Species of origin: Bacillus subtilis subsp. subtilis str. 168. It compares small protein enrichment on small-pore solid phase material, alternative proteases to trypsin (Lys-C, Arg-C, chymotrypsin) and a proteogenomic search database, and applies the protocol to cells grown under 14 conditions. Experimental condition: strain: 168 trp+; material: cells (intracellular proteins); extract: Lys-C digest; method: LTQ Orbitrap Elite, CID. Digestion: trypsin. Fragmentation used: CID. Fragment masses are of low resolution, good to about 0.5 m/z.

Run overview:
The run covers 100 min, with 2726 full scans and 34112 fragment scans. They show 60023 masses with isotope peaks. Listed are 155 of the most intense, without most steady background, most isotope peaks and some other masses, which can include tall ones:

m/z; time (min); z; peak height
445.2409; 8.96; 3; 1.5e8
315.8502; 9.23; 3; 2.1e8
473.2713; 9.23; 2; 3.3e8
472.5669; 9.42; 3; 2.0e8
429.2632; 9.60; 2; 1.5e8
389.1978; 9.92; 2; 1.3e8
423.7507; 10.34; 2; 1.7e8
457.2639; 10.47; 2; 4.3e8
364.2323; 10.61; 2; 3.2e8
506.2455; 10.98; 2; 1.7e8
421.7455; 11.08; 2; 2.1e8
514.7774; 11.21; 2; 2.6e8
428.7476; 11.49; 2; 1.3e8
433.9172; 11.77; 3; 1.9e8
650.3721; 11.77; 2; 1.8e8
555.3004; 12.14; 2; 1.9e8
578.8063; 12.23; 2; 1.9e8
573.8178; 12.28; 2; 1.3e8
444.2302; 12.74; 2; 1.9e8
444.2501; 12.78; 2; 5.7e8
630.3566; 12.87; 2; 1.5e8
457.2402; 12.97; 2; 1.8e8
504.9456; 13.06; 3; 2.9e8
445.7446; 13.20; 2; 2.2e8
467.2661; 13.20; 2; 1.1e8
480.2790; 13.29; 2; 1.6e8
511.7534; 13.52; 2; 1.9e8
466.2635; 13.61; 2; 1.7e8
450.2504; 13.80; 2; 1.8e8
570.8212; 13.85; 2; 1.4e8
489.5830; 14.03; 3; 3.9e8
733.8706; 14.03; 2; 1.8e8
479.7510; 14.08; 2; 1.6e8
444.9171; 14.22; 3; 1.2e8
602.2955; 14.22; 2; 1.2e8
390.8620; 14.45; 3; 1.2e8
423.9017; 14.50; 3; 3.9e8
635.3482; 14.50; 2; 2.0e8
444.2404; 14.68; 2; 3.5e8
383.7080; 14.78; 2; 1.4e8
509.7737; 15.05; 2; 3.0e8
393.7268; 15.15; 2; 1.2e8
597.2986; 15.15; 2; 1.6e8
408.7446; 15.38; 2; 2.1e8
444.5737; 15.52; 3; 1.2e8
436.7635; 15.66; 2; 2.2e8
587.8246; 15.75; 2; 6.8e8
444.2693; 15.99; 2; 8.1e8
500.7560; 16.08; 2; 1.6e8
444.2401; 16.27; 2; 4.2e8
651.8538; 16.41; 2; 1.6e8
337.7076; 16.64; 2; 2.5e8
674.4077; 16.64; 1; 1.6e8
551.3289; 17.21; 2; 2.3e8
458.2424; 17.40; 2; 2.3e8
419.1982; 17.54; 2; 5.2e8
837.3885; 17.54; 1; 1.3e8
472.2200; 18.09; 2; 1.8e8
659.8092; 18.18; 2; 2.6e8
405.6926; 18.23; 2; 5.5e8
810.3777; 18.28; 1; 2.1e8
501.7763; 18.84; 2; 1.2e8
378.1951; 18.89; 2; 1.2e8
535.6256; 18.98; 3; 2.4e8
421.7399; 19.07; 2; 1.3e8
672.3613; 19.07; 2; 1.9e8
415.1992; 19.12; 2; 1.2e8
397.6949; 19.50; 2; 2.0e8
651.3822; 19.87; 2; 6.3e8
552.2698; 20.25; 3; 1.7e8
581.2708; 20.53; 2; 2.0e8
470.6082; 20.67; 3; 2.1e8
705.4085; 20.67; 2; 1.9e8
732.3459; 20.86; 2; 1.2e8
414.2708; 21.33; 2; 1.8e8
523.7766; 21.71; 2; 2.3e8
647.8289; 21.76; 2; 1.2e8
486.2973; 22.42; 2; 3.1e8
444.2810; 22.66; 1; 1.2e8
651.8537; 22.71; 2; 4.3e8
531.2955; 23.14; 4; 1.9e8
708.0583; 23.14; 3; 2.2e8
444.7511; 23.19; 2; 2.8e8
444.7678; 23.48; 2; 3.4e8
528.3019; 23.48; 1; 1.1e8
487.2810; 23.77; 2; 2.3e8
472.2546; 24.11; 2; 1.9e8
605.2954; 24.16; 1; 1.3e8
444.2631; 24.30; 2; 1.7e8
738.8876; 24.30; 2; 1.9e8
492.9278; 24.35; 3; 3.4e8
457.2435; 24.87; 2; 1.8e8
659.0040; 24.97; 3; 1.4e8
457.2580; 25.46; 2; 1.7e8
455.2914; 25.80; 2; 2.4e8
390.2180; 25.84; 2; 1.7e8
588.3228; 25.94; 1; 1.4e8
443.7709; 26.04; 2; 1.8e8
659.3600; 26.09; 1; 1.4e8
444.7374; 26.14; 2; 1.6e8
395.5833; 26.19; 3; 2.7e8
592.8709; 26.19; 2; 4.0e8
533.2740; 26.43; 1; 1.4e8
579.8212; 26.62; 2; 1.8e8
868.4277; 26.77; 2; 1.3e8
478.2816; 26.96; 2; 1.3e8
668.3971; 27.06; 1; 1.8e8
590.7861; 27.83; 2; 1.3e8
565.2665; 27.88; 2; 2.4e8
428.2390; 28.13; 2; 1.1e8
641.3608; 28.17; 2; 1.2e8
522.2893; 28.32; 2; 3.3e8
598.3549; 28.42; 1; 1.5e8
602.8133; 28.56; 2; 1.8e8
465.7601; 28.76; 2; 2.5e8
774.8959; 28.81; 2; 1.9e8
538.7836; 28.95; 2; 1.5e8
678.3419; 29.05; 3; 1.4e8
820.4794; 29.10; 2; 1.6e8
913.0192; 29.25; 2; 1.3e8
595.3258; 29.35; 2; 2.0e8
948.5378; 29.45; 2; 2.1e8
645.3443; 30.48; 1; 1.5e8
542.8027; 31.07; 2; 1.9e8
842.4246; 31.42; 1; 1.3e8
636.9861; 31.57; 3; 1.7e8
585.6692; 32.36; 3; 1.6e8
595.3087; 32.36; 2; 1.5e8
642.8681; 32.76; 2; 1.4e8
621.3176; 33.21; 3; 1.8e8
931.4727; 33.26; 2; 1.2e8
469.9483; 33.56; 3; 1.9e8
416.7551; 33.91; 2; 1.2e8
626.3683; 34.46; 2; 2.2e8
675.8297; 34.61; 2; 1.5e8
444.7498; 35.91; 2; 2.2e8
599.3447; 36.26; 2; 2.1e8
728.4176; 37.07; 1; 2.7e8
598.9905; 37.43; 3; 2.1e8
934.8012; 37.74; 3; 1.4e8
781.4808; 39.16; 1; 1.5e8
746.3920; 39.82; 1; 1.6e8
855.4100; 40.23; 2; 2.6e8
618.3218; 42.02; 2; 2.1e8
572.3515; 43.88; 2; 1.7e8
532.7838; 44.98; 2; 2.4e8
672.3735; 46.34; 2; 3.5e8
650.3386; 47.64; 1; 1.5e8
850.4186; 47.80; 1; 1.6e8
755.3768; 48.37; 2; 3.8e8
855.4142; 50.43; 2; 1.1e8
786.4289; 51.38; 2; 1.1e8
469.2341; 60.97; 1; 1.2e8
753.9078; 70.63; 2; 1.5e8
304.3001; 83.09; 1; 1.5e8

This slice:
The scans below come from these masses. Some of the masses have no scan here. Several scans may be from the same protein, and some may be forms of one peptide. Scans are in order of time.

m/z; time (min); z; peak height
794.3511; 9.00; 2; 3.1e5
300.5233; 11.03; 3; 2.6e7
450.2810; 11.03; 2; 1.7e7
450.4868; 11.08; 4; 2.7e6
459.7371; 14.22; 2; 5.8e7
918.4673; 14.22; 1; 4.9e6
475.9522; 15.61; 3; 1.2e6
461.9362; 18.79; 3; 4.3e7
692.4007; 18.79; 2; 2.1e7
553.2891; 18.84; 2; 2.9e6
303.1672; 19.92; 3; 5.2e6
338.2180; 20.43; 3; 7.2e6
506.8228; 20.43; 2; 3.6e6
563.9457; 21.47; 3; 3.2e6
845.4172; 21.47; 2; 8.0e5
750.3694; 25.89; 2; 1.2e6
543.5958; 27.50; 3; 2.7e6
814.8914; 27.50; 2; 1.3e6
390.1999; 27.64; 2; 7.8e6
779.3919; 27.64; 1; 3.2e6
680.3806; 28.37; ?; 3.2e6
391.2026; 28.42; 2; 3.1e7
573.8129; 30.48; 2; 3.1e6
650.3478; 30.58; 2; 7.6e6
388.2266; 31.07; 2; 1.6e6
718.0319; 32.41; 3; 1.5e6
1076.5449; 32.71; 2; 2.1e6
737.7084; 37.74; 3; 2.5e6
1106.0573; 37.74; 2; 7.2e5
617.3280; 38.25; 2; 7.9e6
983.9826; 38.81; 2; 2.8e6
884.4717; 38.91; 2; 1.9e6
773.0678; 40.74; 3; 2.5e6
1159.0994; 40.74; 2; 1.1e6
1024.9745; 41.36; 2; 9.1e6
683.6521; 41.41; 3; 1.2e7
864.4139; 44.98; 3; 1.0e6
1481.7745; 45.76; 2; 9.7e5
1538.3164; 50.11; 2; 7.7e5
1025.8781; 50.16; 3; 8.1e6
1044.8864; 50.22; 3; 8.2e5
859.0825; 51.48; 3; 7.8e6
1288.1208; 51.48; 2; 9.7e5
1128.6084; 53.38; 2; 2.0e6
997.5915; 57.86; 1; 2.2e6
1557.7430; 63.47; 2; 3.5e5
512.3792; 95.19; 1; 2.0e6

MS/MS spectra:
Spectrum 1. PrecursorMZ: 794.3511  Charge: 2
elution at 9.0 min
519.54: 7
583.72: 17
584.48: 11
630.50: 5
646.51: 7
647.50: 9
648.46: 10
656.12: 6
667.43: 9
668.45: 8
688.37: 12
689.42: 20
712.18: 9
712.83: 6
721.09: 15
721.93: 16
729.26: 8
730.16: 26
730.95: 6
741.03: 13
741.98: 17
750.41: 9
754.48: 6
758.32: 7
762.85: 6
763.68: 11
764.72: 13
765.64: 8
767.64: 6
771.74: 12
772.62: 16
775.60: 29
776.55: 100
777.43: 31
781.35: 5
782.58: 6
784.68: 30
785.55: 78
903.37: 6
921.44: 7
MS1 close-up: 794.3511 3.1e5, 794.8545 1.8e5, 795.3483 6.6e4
Fragment matches:
* 648.46 = y10++
* 667.43 = y5
* 782.58 = y6
* 785.55 = p-H2O++
* 903.37 = b7-H2O
* 921.44 = b7
Peptide matches:
* EYEHSC[+57.0215]DNLHRK: secure, 99%

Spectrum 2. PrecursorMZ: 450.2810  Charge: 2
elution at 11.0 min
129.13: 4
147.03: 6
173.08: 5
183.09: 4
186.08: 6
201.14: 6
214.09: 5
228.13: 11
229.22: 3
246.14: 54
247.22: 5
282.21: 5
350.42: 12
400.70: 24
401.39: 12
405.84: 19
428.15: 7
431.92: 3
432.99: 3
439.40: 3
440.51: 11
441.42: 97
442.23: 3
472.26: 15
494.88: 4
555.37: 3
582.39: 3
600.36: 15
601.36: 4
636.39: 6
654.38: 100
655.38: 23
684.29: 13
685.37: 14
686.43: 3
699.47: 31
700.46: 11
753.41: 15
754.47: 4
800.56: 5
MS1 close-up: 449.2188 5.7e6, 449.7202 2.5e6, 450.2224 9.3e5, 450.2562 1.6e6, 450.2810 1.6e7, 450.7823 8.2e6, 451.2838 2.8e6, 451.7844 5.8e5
Fragment matches:
* 129.13 = y1-H2O
* 147.03 = y1
* 173.08 = a2
* 183.09 = b2-H2O
* 201.14 = b2
* 228.13 = y2-H2O
* 246.14 = y2
* 282.21 = b3-H2O
* 350.42 = y6++
* 400.70 = y7++
* 428.15 = b4
* 441.42 = p-H2O++
* 472.26 = y4
* 582.39 = y5-H2O
* 600.36 = y5
* 601.36 = y5 M+1
* 636.39 = b6-H2O
* 654.38 = b6
* 655.38 = b6 M+1
* 699.47 = y6
* 700.46 = y6 M+1
* 753.41 = b7
* 754.47 = b7 M+1
* 800.56 = y7
Peptide matches:
* VTVKPEVK: secure, 99%

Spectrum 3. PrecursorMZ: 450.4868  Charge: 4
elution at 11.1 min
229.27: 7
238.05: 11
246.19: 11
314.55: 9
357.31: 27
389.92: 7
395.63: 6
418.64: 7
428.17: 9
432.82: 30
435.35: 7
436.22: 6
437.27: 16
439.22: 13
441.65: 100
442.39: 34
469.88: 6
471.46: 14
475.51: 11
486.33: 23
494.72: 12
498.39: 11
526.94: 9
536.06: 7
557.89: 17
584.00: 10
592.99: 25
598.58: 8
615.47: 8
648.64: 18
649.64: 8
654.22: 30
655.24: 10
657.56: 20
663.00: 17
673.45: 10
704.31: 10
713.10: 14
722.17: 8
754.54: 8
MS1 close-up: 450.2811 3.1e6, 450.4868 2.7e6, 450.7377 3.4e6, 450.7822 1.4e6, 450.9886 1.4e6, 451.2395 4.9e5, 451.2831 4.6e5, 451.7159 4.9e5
Fragment matches:
* 357.31 = b3
* 395.63 = y10+++
* 432.82 = y11-H2O+++
* 442.39 = b11+++
* 471.46 = y8++
* 475.51 = y4
* 486.33 = b4
* 498.39 = b8++
* 536.06 = y9++
* 592.99 = y10++
* 598.58 = b10++
* 615.47 = b5
* 657.56 = y11++
* 663.00 = b11++
* 673.45 = y6-H2O
* 722.17 = y12++
Peptide matches:
* RTVEENEHISETVKK: secure, 99%

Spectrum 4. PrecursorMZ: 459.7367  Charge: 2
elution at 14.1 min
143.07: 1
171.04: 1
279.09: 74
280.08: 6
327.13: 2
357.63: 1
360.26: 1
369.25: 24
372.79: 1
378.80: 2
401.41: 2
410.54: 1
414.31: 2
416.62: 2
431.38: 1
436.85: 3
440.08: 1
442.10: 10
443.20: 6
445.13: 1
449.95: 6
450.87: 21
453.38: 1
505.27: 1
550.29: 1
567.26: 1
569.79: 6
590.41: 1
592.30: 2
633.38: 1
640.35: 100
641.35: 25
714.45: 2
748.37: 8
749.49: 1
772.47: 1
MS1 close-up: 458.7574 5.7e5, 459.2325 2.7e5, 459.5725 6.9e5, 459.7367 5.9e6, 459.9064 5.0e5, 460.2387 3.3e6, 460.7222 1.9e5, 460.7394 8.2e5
Fragment matches:
* 279.09 = y2
* 327.13 = b3
* 369.25 = b7++
* 450.87 = p-H2O++
* 592.30 = y5
* 640.35 = b6
* 641.35 = b6 M+1
* 748.37 = y6
* 749.49 = y6 M+1
Peptide matches:
* AVRSPEPY: secure, 99%

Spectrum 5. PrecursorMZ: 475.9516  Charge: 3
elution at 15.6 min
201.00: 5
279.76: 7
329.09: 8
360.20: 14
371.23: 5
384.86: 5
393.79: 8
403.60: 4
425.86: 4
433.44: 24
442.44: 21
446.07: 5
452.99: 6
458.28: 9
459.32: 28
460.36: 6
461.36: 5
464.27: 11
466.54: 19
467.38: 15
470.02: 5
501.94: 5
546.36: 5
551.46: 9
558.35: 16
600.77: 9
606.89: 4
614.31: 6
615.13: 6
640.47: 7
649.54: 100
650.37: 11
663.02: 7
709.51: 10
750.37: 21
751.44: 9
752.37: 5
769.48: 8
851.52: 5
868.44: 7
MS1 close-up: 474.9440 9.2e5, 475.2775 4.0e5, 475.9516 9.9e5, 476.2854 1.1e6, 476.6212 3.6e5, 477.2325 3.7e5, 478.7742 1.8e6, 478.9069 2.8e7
Fragment matches:
* 279.76 = y5++
* 360.20 = y3
* 393.79 = y7++
* 425.86 = b8-H2O++
* 433.44 = y12+++
* 442.44 = y8-H2O++
* 459.32 = y4
* 460.36 = y4 M+1
* 501.94 = y9++
* 551.46 = y10++
* 558.35 = y5
* 600.77 = y11++
* 649.54 = y12++
* 868.44 = b8
Peptide matches:
* KPVVTDEVVVGKR: secure, 99%

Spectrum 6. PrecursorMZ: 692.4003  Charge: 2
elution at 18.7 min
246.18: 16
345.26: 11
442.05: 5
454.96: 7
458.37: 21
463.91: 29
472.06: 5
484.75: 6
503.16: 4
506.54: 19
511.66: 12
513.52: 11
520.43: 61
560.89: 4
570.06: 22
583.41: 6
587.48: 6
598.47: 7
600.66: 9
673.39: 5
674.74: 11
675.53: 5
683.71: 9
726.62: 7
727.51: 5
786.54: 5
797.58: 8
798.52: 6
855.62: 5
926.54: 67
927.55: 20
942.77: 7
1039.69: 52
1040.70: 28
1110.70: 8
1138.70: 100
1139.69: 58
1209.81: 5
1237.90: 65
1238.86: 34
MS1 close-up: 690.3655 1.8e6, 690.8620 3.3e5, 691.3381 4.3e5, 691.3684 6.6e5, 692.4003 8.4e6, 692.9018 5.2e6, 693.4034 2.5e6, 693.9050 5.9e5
Fragment matches:
* 246.18 = y2
* 345.26 = y3
* 458.37 = y4
* 463.91 = b8++
* 472.06 = y8++
* 520.43 = b9++
* 570.06 = b10++
* 587.48 = y5
* 598.47 = b5
* 600.66 = y10++
* 683.71 = p-H2O++
* 726.62 = b6
* 786.54 = y7
* 797.58 = b7
* 926.54 = b8
* 927.55 = b8 M+1
* 942.77 = y8
* 1039.69 = b9
* 1040.70 = b9 M+1
* 1110.70 = a10
* 1138.70 = b10
* 1139.69 = b10 M+1
* 1209.81 = a11
* 1237.90 = b11
* 1238.86 = b11 M+1
Peptide matches:
* ALQERQAELVVK: secure, 99%

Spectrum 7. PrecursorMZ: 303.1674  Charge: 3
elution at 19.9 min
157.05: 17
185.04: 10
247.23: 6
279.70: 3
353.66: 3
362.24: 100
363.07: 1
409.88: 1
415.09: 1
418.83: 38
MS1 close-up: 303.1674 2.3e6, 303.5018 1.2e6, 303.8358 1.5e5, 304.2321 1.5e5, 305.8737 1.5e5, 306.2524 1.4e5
Fragment matches:
* 157.05 = a2
* 185.04 = b2
* 247.23 = y4++
* 279.70 = y7+++
* 362.24 = y6++
* 415.09 = b4
* 418.83 = y7++
Peptide matches:
* ALDDAFKK: favoured, 80%
* anything else: outside chance, 20%

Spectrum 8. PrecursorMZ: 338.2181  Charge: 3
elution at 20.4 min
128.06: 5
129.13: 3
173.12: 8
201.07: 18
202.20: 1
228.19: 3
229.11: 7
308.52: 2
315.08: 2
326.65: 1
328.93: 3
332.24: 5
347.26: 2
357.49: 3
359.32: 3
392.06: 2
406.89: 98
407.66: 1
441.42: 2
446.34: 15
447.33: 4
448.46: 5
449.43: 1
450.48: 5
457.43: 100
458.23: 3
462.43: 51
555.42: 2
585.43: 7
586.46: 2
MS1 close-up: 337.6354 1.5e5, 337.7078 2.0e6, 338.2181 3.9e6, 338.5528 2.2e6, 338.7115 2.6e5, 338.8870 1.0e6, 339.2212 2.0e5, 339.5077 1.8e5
Against scan 2, the neutral mass is about 113.09 Da heavier. The peaks in common include scan 2's b2. Shifted by that mass, divided by the ion's charge: that scan's y2 to 359.32 (y3 here), y4 to 585.43 (y5 here), y6++ to 406.89 (y7++ here), y7++ to 457.43 (y8++ here).
Fragment matches:
* 173.12 = a2
* 201.07 = b2
* 357.49 = y6++
* 359.32 = y3
* 406.89 = y7++
* 441.42 = b8++
* 457.43 = y8++
* 585.43 = y5
* 586.46 = y5 M+1
Peptide matches:
* VTVKPEVKL: secure, 99%

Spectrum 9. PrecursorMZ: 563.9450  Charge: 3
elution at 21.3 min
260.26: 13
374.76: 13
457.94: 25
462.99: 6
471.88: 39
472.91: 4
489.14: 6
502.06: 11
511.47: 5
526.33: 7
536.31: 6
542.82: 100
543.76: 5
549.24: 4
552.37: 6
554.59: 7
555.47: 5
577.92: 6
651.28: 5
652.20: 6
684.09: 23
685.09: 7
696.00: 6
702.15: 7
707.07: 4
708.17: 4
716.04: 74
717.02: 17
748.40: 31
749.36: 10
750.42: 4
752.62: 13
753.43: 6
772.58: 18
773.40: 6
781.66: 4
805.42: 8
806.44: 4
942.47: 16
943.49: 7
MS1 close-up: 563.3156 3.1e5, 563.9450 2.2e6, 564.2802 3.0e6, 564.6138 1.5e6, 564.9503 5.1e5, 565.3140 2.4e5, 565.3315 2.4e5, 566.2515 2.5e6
Fragment matches:
* 260.26 = y2
* 374.76 = y6++
* 471.88 = b8++
* 502.06 = y12+++
* 536.31 = y4
* 577.92 = b10++
* 696.00 = y11++
* 716.04 = b12++
* 748.40 = y6
* 749.36 = y6 M+1
* 752.62 = y12++
* 772.58 = b13++
* 805.42 = b7
* 806.44 = b7 M+1
* 942.47 = b8
* 943.49 = b8 M+1
Peptide matches:
* GELTRTFHPDM[+15.9949]EIK: secure, 99%

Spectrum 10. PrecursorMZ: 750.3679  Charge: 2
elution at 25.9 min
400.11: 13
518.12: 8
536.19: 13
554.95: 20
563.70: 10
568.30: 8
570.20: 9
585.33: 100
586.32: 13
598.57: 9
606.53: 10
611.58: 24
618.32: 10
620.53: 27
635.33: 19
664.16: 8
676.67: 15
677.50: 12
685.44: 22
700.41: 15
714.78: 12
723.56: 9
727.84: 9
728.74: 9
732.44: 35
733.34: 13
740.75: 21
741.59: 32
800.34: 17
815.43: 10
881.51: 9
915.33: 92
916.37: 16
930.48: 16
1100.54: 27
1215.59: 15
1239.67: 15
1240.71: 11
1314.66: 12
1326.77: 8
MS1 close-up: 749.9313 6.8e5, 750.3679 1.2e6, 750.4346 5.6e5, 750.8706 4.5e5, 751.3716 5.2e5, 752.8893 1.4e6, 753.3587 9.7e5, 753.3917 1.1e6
Fragment matches:
* 400.11 = b4
* 568.30 = y5-NH3
* 585.33 = y5
* 586.32 = y5 M+1
* 620.53 = b12++
* 685.44 = b7
* 700.41 = y6
* 741.59 = p-H2O++
* 800.34 = b8
* 815.43 = y7
* 915.33 = b9
* 916.37 = b9 M+1
* 930.48 = y8
* 1100.54 = y10
* 1215.59 = y11
* 1239.67 = b12
* 1240.71 = b12 M+1
* 1314.66 = y12
Peptide matches:
* GKVDGLDDDPLNNK: secure, 99%

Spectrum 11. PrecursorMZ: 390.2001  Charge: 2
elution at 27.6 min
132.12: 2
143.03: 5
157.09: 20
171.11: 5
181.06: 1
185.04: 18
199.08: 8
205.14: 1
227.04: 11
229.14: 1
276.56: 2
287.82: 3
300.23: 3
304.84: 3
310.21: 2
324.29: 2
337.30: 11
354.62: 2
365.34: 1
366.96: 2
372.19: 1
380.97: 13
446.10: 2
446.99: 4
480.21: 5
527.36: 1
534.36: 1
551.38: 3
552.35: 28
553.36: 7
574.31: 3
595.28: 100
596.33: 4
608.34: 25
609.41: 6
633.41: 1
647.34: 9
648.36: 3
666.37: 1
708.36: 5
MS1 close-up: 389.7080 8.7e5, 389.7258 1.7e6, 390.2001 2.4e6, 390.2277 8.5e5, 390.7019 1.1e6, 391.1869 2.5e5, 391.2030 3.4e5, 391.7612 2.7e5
Fragment matches:
* 157.09 = a2
* 185.04 = b2
* 300.23 = b3
* 380.97 = p-H2O++
* 480.21 = y4
* 595.28 = y5
* 596.33 = y5 M+1
* 708.36 = y6
Peptide matches:
* ALDDAFK: secure, 98%

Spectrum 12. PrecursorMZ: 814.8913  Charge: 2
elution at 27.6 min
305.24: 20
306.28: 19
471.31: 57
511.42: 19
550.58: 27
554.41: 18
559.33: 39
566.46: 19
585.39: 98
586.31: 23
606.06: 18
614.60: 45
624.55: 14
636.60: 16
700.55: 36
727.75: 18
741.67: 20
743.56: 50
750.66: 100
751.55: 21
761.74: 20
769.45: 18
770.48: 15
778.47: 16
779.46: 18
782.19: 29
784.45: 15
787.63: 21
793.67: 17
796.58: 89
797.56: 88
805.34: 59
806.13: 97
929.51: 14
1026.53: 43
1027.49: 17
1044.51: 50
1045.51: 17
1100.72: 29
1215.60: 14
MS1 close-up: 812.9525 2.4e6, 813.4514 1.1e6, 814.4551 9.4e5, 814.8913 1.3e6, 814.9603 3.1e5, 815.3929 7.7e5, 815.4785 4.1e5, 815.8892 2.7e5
Against scan 10, this peptide measures about 129.05 Da heavier. Recurring here: scan 10's y5, y6, y10 and y11. Shifted by that mass: scan 10's b8 to 929.51 (b9 here), b9 to 1044.51 (b10 here).
Fragment matches:
* 471.31 = y4-NH3
* 511.42 = b5-H2O
* 585.39 = y5
* 586.31 = b6
* 700.55 = y6
* 750.66 = y14++
* 806.13 = p-H2O++
* 929.51 = b9
* 1026.53 = b10-H2O or y9-NH3
* 1044.51 = b10
* 1045.51 = b10 M+1
* 1100.72 = y10
* 1215.60 = y11
Peptide matches:
* EGKVDGLDDDPLNNK: secure, 99%

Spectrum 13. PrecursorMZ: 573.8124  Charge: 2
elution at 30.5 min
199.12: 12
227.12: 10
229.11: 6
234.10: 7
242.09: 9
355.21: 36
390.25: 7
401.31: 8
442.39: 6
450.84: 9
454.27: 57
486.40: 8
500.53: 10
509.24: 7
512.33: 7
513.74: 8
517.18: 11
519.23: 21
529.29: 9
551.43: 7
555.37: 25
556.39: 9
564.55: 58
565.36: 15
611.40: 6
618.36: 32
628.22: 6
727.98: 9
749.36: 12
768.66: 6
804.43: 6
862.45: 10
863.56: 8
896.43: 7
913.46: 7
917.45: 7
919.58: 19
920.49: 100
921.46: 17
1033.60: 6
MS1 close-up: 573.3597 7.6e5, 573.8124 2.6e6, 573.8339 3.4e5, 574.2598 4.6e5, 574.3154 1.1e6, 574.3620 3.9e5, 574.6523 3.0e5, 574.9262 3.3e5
Fragment matches:
* 199.12 = a2
* 227.12 = b2
* 234.10 = y2
* 390.25 = y4
* 512.33 = b5-NH3
* 517.18 = y10++
* 519.23 = y5
* 529.29 = b5
* 564.55 = p-H2O++
* 611.40 = b6-NH3
* 618.36 = y6
* 628.22 = b6
* 749.36 = y7
* 896.43 = b9-NH3
* 913.46 = b9
* 920.49 = y9
* 921.46 = y9 M+1
* 1033.60 = y10
Peptide matches:
* LLGNMVEGVSK: secure, 99%

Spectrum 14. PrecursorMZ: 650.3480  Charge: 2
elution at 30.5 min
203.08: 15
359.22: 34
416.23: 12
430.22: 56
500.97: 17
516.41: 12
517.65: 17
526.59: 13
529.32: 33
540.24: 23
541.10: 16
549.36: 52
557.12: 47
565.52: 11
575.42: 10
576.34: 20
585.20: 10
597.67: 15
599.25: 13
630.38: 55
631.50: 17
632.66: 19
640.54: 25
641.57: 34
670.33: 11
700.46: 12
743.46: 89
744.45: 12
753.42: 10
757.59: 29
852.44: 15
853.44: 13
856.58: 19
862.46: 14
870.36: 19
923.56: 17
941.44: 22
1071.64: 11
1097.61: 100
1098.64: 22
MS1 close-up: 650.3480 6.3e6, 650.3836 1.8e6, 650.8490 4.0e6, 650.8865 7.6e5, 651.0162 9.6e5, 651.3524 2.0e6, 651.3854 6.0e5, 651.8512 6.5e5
Fragment matches:
* 203.08 = y2
* 359.22 = y3
* 430.22 = y4
* 529.32 = y5
* 540.24 = b5-NH3
* 549.36 = b10++
* 557.12 = b5
* 630.38 = y6
* 631.50 = y6 M+1
* 641.57 = p-H2O++
* 670.33 = b6
* 743.46 = y7
* 744.45 = y7 M+1
* 753.42 = b7-H2O
* 852.44 = b8-H2O
* 870.36 = b8
* 923.56 = b9-H2O
* 941.44 = b9
* 1071.64 = y10
* 1097.61 = b10
* 1098.64 = b10 M+1
Peptide matches:
* VEDNVLTVARPS: secure, 99%

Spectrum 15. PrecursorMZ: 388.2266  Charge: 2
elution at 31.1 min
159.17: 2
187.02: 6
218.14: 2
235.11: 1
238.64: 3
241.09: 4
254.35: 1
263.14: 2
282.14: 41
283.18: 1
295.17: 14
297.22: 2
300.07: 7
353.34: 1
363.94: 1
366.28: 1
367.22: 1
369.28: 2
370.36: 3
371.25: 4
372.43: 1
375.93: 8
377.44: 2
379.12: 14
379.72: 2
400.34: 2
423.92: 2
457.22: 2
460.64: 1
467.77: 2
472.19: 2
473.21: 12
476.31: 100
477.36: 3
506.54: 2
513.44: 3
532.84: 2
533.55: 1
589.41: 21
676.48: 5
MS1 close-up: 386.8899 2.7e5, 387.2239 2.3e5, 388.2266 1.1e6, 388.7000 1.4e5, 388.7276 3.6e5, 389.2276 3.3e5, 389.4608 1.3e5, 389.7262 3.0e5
Fragment matches:
* 187.02 = b2
* 238.64 = y4++
* 282.14 = b3-H2O
* 295.17 = y5++
* 300.07 = b3
* 369.28 = a4
* 476.31 = y4
* 477.36 = y4 M+1
* 589.41 = y5
* 676.48 = y6
Peptide matches:
* VSIPGFR: secure, 98%

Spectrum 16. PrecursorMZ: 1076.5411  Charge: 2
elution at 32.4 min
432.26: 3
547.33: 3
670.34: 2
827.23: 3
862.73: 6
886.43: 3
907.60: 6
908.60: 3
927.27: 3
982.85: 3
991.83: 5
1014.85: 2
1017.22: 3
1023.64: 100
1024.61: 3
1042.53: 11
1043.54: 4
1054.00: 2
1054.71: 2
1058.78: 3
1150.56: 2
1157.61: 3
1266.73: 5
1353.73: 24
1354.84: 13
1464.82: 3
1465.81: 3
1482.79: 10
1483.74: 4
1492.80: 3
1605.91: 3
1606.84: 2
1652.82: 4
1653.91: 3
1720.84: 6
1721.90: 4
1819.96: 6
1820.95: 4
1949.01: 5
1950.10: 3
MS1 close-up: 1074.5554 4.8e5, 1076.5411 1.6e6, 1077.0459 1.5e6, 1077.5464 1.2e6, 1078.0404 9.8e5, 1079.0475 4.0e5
Fragment matches:
* 432.26 = y3
* 547.33 = y4
* 670.34 = b7
* 827.23 = y14++
* 862.73 = y15++
* 886.43 = y7
* 927.27 = y16++
* 1042.53 = y8
* 1043.54 = y8 M+1
* 1157.61 = y9
* 1266.73 = b12
* 1353.73 = y11
* 1354.84 = y11 M+1
* 1482.79 = y12
* 1483.74 = y12 M+1
* 1492.80 = b14
* 1605.91 = b15
* 1606.84 = b15 M+1
* 1652.82 = y14
* 1653.91 = y14 M+1
* 1720.84 = b16
* 1721.90 = b16 M+1
* 1819.96 = b17
* 1820.95 = b17 M+1
Peptide matches:
* AVEEAGIEPVDRPEIDVE[+57.0215]K: uncertain, 55%
* AVEEAGIEPVDRPEIDVEK[+57.0215]: outside chance, 20%
* anything else: outside chance, 25%

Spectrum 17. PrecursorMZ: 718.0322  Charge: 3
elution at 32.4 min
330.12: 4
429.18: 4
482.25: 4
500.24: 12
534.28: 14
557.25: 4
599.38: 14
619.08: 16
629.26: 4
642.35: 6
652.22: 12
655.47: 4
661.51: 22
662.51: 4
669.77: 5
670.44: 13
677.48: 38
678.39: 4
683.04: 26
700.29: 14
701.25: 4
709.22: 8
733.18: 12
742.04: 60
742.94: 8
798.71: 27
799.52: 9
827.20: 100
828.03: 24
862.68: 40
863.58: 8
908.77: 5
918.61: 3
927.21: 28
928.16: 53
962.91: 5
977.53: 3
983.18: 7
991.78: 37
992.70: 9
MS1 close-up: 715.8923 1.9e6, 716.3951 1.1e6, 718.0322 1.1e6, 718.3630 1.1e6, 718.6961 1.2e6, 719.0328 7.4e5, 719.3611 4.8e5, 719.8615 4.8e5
Fragment matches:
* 429.18 = b4
* 482.25 = b5-H2O
* 500.24 = b5
* 557.25 = b6
* 661.51 = y17+++
* 670.44 = b7
* 677.48 = y11++
* 733.18 = y12-H2O++
* 742.04 = y12++
* 798.71 = y13++
* 827.20 = y14++
* 862.68 = y15++
* 927.21 = y16++
* 977.53 = b10-H2O
* 991.78 = y17++
Peptide matches:
* AVEEAGIEPVDRPEIDVE[+57.0215]K: outside chance, 10%
* AVEEAGIEPVDRPEID[+57.0215]VEK: outside chance, 10%
* AVEEAGIEPVD[+57.0215]RPEIDVEK: outside chance, 10%
* AVEEAGIEPVDRPE[+57.0215]IDVEK: outside chance, 5%
* anything else: favoured, 65%

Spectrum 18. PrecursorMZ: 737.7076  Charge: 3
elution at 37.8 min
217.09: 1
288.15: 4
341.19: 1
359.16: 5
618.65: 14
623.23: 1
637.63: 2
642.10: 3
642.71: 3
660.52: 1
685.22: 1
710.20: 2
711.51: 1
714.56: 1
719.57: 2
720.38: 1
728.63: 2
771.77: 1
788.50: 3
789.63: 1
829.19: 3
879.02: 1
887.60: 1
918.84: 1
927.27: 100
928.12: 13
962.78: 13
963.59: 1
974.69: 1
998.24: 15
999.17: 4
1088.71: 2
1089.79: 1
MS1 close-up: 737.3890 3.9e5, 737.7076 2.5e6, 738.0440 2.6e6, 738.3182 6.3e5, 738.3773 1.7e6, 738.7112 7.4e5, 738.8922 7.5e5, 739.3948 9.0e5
Fragment matches:
* 288.15 = b3
* 359.16 = b4
* 618.65 = y16+++
* 642.10 = y17+++
* 829.19 = y14++
* 927.27 = y16++
* 962.78 = y17++
* 998.24 = y18++
Peptide matches:
* TDAAPVNDSEEIRVPIVEEK: probable, 90%

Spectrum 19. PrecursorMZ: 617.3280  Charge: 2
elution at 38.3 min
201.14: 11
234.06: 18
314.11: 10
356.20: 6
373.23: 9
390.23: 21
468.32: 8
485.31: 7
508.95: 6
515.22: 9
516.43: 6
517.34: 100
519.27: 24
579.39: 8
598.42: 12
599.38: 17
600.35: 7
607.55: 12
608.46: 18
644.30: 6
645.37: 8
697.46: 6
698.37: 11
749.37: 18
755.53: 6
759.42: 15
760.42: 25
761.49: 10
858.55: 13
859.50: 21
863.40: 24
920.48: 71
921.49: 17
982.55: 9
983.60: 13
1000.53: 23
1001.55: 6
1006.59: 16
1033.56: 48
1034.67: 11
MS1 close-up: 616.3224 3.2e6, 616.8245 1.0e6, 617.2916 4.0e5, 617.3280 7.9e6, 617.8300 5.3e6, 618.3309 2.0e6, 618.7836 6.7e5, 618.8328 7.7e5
Against scan 13, this peptide measures about 87.03 Da heavier. Shared peaks include scan 13's y2, y4, y5, y7, y9, y10 and y10++. Shifted by that mass: scan 13's b2 to 314.11 (b3 here), b9 to 1000.53 (b10 here).
Fragment matches:
* 201.14 = b2
* 234.06 = y2
* 314.11 = b3
* 373.23 = y4-NH3
* 390.23 = y4
* 468.32 = b5-NH3
* 485.31 = b5
* 517.34 = y10++
* 519.27 = y5
* 599.38 = b6-NH3
* 608.46 = p-H2O++
* 697.46 = b7-H2O
* 698.37 = b7-NH3
* 749.37 = y7
* 863.40 = y8
* 920.48 = y9
* 921.49 = y9 M+1
* 982.55 = b10-H2O
* 1000.53 = b10
* 1001.55 = b10 M+1
* 1033.56 = y10
* 1034.67 = y10 M+1
Peptide matches:
* SLLGNMVEGVSK: secure, 99%

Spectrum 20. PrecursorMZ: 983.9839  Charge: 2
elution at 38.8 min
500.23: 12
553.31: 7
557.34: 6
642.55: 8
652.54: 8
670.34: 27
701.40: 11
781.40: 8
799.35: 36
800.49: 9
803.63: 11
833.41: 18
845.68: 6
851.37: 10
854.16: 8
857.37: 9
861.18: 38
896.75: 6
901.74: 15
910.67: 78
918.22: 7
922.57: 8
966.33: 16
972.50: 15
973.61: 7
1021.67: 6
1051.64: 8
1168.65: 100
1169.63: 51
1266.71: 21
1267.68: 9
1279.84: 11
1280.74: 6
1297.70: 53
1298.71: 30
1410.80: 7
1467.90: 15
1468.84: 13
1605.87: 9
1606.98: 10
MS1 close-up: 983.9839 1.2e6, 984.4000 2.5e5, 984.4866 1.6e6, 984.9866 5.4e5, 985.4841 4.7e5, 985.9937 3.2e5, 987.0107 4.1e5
Fragment matches:
* 500.23 = b5
* 557.34 = b6
* 642.55 = a7
* 652.54 = b7-H2O
* 670.34 = b7
* 701.40 = y6
* 781.40 = b8-H2O
* 799.35 = b8
* 800.49 = b8 M+1
* 803.63 = b15++
* 857.37 = y7
* 861.18 = b16++
* 910.67 = b17++
* 972.50 = y8
* 973.61 = y8 M+1
* 1168.65 = y10
* 1169.63 = y10 M+1
* 1266.71 = b12
* 1267.68 = b12 M+1
* 1297.70 = y11
* 1298.71 = y11 M+1
* 1410.80 = y12
* 1467.90 = y13
* 1468.84 = y13 M+1
* 1605.87 = b15
* 1606.98 = b15 M+1
Peptide matches:
* AVEEAGIEPVDRPEIDVE: secure, 99%

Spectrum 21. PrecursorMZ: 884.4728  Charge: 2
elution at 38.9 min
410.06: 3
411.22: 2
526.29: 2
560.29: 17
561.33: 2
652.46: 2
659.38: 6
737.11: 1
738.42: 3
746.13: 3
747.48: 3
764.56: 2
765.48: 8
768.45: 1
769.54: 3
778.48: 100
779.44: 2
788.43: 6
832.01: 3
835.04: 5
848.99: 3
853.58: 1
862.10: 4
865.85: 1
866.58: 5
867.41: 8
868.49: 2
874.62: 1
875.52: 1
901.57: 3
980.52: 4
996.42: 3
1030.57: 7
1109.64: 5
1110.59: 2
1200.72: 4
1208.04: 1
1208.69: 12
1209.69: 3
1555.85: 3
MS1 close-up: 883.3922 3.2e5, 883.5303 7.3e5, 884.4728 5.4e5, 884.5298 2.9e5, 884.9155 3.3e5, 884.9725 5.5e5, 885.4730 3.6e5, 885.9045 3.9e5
Fragment matches:
* 560.29 = y5
* 561.33 = y5 M+1
* 659.38 = y6
* 738.42 = b7
* 769.54 = y14-H2O++
* 778.48 = y14++
* 788.43 = y7
* 867.41 = b8
* 868.49 = b8 M+1
* 901.57 = y8
* 980.52 = b9
* 1030.57 = y9
* 1109.64 = b10
* 1110.59 = b10 M+1
* 1200.72 = y11
* 1208.69 = b11
* 1209.69 = b11 M+1
* 1555.85 = y14
Peptide matches:
* IVPEEGIEIEVPSQTK: probable, 90%

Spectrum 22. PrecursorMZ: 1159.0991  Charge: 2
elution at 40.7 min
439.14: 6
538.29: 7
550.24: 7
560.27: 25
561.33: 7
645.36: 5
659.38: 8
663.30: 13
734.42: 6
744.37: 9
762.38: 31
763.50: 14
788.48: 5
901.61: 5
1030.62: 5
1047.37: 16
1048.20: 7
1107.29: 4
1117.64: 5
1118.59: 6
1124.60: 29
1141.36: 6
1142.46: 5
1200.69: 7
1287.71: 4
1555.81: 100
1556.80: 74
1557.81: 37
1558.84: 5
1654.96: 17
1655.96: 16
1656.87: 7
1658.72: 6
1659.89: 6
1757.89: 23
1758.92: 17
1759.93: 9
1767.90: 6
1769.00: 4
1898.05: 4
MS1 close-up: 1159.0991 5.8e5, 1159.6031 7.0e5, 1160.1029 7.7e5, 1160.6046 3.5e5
Against scan 21, this peptide measures about 549.25 Da heavier. Shared peaks include that scan's y5, y6, y7, y8, y9, y11 and y14. Shifted by that mass: that scan's b7 to 1287.71 (b12 here), b10 to 1658.72 (b15 here), b11 to 1757.89 (b16 here).
Fragment matches:
* 550.24 = b5
* 560.27 = y5
* 561.33 = y5 M+1
* 645.36 = b6-H2O
* 659.38 = y6
* 663.30 = b6
* 734.42 = a7
* 744.37 = b7-H2O
* 762.38 = b7
* 763.50 = b7 M+1
* 788.48 = y7
* 901.61 = y8
* 1030.62 = y9
* 1047.37 = y19++
* 1117.64 = b10
* 1200.69 = y11
* 1287.71 = b12
* 1555.81 = y14
* 1556.80 = y14 M+1
* 1654.96 = y15
* 1655.96 = y15 M+1
* 1658.72 = b15
* 1659.89 = b15 M+1
* 1757.89 = b16
* 1758.92 = b16 M+1
* 1767.90 = y16
* 1769.00 = y16 M+1
Peptide matches:
* SHPVEIVPEEGIEIEVPSQTK: secure, 99%

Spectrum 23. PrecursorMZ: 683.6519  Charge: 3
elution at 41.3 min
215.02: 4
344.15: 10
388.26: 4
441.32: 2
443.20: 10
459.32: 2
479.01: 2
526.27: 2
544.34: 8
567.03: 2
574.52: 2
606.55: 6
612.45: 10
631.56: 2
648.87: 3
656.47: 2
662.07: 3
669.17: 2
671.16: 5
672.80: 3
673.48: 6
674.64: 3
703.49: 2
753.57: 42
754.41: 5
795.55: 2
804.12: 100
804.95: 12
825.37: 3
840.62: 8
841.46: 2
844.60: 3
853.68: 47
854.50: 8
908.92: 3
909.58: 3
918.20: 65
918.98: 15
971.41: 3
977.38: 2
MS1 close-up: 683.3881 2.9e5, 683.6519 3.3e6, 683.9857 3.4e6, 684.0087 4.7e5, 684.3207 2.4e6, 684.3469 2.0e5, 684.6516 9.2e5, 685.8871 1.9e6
Fragment matches:
* 215.02 = b2
* 344.15 = b3
* 388.26 = y4
* 443.20 = b4
* 526.27 = b5-H2O
* 544.34 = b5
* 612.45 = y16+++
* 703.49 = y7
* 753.57 = y13++
* 804.12 = y14++
* 853.68 = y15++
* 908.92 = y16-H2O++
* 918.20 = y16++
Peptide matches:
* DVEVTFPEEYHAEDLAGK: secure, 99%

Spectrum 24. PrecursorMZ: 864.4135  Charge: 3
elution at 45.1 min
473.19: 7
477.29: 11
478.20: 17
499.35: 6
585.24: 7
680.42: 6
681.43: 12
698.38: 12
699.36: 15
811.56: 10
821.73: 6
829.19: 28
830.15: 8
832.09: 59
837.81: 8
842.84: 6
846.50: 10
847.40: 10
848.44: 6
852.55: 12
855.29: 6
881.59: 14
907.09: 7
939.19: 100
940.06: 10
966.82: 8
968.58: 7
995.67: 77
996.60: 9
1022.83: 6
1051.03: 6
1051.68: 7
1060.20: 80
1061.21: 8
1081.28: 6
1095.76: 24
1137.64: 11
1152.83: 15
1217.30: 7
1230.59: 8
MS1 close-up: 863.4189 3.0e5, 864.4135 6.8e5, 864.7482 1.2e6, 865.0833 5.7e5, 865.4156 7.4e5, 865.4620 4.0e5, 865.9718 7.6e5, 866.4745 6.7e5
Fragment matches:
* 473.19 = b5
* 585.24 = b6-NH3
* 698.38 = b7-NH3
* 832.09 = y14++
* 881.59 = y15++
* 939.19 = y16++
* 995.67 = y17++
* 1051.03 = y18-H2O++
* 1060.20 = y18++
* 1095.76 = y19++
* 1152.83 = y20++
* 1217.30 = y21++
Peptide matches:
* ASENAEIDVPQAM[+15.9949]VDTELDRMLK: favoured, 65%
* ASENAEIDVPQAMVDTELDRM[+15.9949]LK: outside chance, 25%

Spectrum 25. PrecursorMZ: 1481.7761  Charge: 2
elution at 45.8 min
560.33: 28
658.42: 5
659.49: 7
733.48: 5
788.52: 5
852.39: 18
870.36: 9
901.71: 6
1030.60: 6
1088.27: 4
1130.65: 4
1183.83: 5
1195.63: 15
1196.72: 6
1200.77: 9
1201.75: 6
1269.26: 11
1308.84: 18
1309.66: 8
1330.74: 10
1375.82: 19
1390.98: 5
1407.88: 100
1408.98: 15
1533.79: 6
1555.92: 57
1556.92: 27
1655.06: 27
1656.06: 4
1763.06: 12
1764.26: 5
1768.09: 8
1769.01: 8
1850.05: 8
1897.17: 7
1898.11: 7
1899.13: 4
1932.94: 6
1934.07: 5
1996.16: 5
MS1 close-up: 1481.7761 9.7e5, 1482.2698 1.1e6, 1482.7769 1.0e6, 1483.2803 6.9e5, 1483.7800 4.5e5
Relative to scan 22, this peptide measures about 645.35 Da heavier. Recurring here: scan 22's y6, y7, y8, y9, y11, y14, y15 and y16. Moved by the same mass: that scan's b5 to 1195.63 (b11 here), b6 to 1308.84 (b12 here), b7 to 1407.88 (b13 here), b10 to 1763.06 (b16 here).
Fragment matches:
* 560.33 = y5
* 659.49 = y6
* 733.48 = b7
* 788.52 = y7
* 901.71 = y8
* 1030.60 = y9
* 1088.27 = b20++
* 1183.83 = y11-NH3
* 1195.63 = b11
* 1196.72 = b11 M+1
* 1200.77 = y11
* 1201.75 = y11 M+1
* 1269.26 = y23++
* 1308.84 = b12
* 1309.66 = b12 M+1
* 1375.82 = y25++
* 1390.98 = b13-NH3
* 1407.88 = b13
* 1408.98 = b13 M+1
* 1555.92 = y14
* 1556.92 = y14 M+1
* 1655.06 = y15
* 1656.06 = y15 M+1
* 1763.06 = b16
* 1764.26 = b16 M+1
* 1768.09 = y16
* 1769.01 = y16 M+1
* 1897.17 = y17
* 1898.11 = y17 M+1
* 1996.16 = y18
Peptide matches:
* VLNVGYSHPVEIVPEEGIEIEVPSQTK: secure, 99%

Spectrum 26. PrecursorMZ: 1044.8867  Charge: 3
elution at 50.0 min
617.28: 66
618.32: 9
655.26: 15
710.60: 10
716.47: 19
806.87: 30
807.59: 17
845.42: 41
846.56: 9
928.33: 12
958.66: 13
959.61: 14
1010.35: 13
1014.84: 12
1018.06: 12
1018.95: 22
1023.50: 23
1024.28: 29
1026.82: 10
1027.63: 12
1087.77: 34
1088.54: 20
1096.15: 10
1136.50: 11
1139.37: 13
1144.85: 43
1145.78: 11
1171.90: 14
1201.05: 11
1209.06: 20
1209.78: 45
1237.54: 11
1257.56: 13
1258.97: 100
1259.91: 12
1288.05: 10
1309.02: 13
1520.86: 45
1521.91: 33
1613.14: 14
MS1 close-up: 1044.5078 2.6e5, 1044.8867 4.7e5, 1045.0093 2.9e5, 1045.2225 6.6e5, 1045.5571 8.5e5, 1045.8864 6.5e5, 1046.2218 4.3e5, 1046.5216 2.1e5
Fragment matches: no ion series assigned
Peptide matches: not identified

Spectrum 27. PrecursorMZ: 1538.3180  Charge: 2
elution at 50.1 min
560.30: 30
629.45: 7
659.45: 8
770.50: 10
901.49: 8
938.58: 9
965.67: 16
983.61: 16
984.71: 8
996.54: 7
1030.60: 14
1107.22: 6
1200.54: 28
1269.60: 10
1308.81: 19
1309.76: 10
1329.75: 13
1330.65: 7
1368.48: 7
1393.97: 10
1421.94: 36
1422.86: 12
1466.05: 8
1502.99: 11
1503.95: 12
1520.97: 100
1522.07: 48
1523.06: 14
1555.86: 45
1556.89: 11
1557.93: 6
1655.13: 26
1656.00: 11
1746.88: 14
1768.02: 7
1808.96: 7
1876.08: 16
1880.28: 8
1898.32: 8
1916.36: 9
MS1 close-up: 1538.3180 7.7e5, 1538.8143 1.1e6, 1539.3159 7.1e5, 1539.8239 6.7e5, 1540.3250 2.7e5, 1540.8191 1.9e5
Relative to scan 25, this peptide measures about 113.08 Da heavier. The peaks in common include scan 25's y5, y6, y8, y9, y14, y16 and y23++. Shifted by that mass: scan 25's b11 to 1308.81 (b12 here), b12 to 1421.94 (b13 here), b13 to 1520.97 (b14 here), b16 to 1876.08 (b17 here).
Fragment matches:
* 560.30 = y5
* 659.45 = y6
* 770.50 = y7-H2O
* 901.49 = y8
* 938.58 = b17++
* 965.67 = b9-H2O
* 983.61 = b9
* 984.71 = b9 M+1
* 1030.60 = y9
* 1269.60 = y23++
* 1308.81 = b12
* 1309.76 = b12 M+1
* 1329.75 = y12
* 1330.65 = y12 M+1
* 1393.97 = a13
* 1421.94 = b13
* 1422.86 = b13 M+1
* 1502.99 = b14-H2O
* 1503.95 = b14-NH3
* 1520.97 = b14
* 1522.07 = b14 M+1
* 1555.86 = y14
* 1556.89 = y14 M+1
* 1746.88 = b16
* 1768.02 = y16
* 1876.08 = b17
Peptide matches:
* LVLNVGYSHPVEIVPEEGIEIEVPSQTK: probable, 90%

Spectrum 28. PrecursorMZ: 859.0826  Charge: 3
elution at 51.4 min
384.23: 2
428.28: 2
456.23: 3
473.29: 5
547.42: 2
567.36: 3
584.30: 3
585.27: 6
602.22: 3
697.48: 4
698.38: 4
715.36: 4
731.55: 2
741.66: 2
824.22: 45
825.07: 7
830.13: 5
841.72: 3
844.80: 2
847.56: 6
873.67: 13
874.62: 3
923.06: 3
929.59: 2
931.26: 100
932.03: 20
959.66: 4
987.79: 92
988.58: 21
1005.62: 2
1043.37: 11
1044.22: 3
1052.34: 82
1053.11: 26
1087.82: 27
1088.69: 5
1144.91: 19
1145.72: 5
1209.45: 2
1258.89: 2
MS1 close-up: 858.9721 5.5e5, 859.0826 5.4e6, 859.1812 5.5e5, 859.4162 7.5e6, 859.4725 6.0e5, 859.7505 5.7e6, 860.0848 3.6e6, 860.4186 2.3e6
Fragment matches:
* 384.23 = b4-H2O
* 456.23 = b5-NH3
* 473.29 = b5
* 547.42 = y4
* 584.30 = b6-H2O
* 585.27 = b6-NH3
* 602.22 = b6
* 697.48 = b7-H2O
* 698.38 = b7-NH3
* 715.36 = b7
* 824.22 = y14++
* 873.67 = y15++
* 929.59 = b9
* 931.26 = y16++
* 987.79 = y17++
* 1005.62 = y8
* 1043.37 = y18-H2O++ or y18-NH3++
* 1052.34 = y18++
* 1087.82 = y19++
* 1144.91 = y20++
* 1209.45 = y21++
Peptide matches:
* ASENAEIDVPQAMVDTELDRMLK: probable, 90%

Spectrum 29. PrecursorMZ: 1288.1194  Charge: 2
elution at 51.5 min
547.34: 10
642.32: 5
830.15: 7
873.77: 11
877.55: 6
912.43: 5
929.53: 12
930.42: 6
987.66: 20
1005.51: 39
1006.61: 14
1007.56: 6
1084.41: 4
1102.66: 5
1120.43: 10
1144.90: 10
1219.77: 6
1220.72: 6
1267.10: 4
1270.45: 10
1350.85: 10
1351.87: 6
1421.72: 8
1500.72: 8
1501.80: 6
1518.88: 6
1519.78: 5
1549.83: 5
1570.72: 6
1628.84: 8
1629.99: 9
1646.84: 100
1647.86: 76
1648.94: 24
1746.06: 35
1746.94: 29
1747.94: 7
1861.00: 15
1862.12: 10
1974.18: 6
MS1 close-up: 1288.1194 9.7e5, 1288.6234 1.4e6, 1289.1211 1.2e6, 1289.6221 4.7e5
Same neutral mass as scan 28, in a different charge state and at about the same time. Shared peaks include that scan's b9, y4, y8, y15++ and y20++.
Fragment matches:
* 547.34 = y4
* 830.15 = b8
* 873.77 = y15++
* 912.43 = b9-NH3
* 929.53 = b9
* 930.42 = b9 M+1
* 987.66 = y17++ or y8-H2O
* 1005.51 = y8
* 1006.61 = y8 M+1
* 1102.66 = y9-H2O
* 1120.43 = y9
* 1144.90 = y20++
* 1219.77 = y10
* 1220.72 = y10 M+1
* 1350.85 = y11
* 1351.87 = y11 M+1
* 1421.72 = y12
* 1549.83 = y13
* 1570.72 = b15
* 1628.84 = y14-H2O
* 1629.99 = y14-NH3
* 1646.84 = y14
* 1647.86 = y14 M+1
* 1746.06 = y15
* 1746.94 = y15 M+1
* 1861.00 = y16
* 1862.12 = y16 M+1
* 1974.18 = y17
Peptide matches:
* ASENAEIDVPQAMVDTELDRMLK: secure, 99%

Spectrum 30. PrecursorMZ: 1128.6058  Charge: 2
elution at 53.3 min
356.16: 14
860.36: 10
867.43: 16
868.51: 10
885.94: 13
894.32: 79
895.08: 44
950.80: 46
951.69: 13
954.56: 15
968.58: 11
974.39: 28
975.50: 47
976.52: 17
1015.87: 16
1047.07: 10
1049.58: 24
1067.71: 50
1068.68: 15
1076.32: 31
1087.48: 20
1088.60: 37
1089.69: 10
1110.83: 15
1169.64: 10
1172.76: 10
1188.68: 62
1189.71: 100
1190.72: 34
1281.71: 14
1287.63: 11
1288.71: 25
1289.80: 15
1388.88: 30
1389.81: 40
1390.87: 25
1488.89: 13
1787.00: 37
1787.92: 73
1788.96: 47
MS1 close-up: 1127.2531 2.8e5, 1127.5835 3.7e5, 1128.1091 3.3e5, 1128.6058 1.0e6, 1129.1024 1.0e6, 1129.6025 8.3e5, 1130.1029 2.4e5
Fragment matches:
* 356.16 = b3
* 860.36 = y8
* 867.43 = b8
* 868.51 = b8 M+1
* 894.32 = y17++
* 968.58 = b9
* 975.50 = y9
* 976.52 = y9 M+1
* 1015.87 = y19++
* 1049.58 = b10-H2O
* 1067.71 = b10
* 1068.68 = b10 M+1
* 1088.60 = y10
* 1089.69 = y10 M+1
* 1189.71 = y11
* 1190.72 = y11 M+1
* 1281.71 = b12
* 1288.71 = y12
* 1289.80 = y12 M+1
* 1389.81 = y13
* 1390.87 = y13 M+1
* 1488.89 = y14
* 1787.92 = y17
* 1788.96 = y17 M+1
Peptide matches:
* LLEIPSDVTVTLN[+0.9840]DNNTVAVK: favoured, 65%
* LLEIPSDVTVTLNDN[+0.9840]NTVAVK: outside chance, 15%
* LLEIPSDVTVTLNDNN[+0.9840]TVAVK: outside chance, 15%

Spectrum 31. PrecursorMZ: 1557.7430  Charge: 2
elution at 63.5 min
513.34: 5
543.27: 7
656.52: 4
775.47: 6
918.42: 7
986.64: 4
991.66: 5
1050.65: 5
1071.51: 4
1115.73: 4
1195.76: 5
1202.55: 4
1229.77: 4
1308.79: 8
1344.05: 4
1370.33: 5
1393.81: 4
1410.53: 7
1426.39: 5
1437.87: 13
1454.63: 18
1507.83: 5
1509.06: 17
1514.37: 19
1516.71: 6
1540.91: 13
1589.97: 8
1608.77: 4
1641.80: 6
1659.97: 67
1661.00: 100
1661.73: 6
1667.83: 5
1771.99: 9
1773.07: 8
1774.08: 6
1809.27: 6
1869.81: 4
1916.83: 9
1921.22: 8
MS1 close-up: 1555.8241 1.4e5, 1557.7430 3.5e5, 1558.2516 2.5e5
Fragment matches:
* 986.64 = y10
* 1050.65 = b10
* 1115.73 = y11
* 1437.87 = b14-NH3
* 1454.63 = b14
* 1608.77 = b16
* 1661.00 = y16
* 1921.22 = y18
Peptide matches:
* AENYSLEVGSGSFIPGFEDQ[+0.9840]LVGLEAGAEK: outside chance, 30%
* AENYSLEVGSGSFIPGFEDQLVGLEAGAEK at M+1: outside chance, 20%
* anything else: uncertain, 50%

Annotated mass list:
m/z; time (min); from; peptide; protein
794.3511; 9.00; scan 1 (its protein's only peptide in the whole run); EYEHSC[+57.0215]DNLHRK; ykaA (rests on one peptide)
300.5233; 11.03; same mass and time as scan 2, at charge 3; VTVKPEVK; tig
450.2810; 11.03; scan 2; VTVKPEVK; tig
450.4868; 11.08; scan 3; RTVEENEHISETVKK; ysnF
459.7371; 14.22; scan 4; AVRSPEPY; rplF
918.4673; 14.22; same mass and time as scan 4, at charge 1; AVRSPEPY; rplF
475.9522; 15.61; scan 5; KPVVTDEVVVGKR; ysnF
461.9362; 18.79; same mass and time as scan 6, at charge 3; ALQERQAELVVK; tig
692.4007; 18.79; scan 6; ALQERQAELVVK; tig
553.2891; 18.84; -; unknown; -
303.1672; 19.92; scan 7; ALDDAFKK (uncertain); tig, if the peptide is right
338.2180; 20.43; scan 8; VTVKPEVKL; tig
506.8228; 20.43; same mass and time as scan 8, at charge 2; VTVKPEVKL; tig
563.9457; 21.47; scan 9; GELTRTFHPDM[+15.9949]EIK; rplF
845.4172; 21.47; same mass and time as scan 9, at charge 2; GELTRTFHPDM[+15.9949]EIK; rplF
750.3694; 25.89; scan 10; GKVDGLDDDPLNNK; ysnF
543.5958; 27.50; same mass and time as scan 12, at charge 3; EGKVDGLDDDPLNNK; ysnF
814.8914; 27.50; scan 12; EGKVDGLDDDPLNNK; ysnF
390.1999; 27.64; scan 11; ALDDAFK; tig
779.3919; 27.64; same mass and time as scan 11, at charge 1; ALDDAFK; tig
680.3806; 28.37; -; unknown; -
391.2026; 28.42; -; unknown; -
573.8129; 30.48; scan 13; LLGNMVEGVSK; rplF
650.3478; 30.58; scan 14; VEDNVLTVARPS; rplF
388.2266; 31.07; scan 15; VSIPGFR; tig
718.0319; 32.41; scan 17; AVEEAGIEPVDRPEIDVE[+57.0215]K (only a guess); tig, if the peptide is right
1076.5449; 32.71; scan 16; AVEEAGIEPVDRPEIDVE[+57.0215]K (uncertain); tig, if the peptide is right
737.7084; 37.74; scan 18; TDAAPVNDSEEIRVPIVEEK; ysnF
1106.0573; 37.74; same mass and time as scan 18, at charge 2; TDAAPVNDSEEIRVPIVEEK; ysnF
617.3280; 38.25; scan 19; SLLGNMVEGVSK; rplF
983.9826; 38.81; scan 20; AVEEAGIEPVDRPEIDVE; tig
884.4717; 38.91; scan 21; IVPEEGIEIEVPSQTK; rplF
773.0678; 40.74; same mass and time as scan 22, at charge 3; SHPVEIVPEEGIEIEVPSQTK; rplF
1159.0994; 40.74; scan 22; SHPVEIVPEEGIEIEVPSQTK; rplF
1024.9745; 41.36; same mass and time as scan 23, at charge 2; DVEVTFPEEYHAEDLAGK; tig
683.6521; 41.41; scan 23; DVEVTFPEEYHAEDLAGK; tig
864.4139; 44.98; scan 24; ASENAEIDVPQAM[+15.9949]VDTELDRMLK (site uncertain); tig
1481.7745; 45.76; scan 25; VLNVGYSHPVEIVPEEGIEIEVPSQTK; rplF
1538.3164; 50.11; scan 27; LVLNVGYSHPVEIVPEEGIEIEVPSQTK; rplF
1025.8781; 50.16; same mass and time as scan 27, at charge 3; LVLNVGYSHPVEIVPEEGIEIEVPSQTK; rplF
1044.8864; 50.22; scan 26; unknown; -
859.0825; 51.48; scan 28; ASENAEIDVPQAMVDTELDRMLK; tig
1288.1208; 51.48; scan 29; ASENAEIDVPQAMVDTELDRMLK; tig
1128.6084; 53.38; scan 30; LLEIPSDVTVTLN[+0.9840]DNNTVAVK (site uncertain); rplF
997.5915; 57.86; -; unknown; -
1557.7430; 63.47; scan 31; AENYSLEVGSGSFIPGFEDQ[+0.9840]LVGLEAGAEK (only a guess); tig, if the peptide is right
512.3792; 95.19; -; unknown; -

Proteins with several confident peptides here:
- Scans 2, 6, 8, 11, 15, 20, 23, 24, 28 and 29: 8 peptides of Trigger factor (tig, P80698). These scans cover residues 27-33, 39-45, 79-96, 110-118, 144-155, 214-231 and 296-318 of its 424 residues. Scans 7, 16, 17 and 31 may belong here too.
- Scans 3, 5, 10, 12 and 18: 5 peptides of Stress response protein YsnF (ysnF, P94560). These scans cover residues 200-219, 225-251 and 259-273 of its 273 residues.
- Scans 4, 9, 13, 14, 19, 21, 22, 25, 27 and 30: 10 peptides of Large ribosomal subunit protein uL6 (rplF, P46898). These scans cover residues 8-28, 32-57, 71-82, 104-131 and 151-158 of its 179 residues.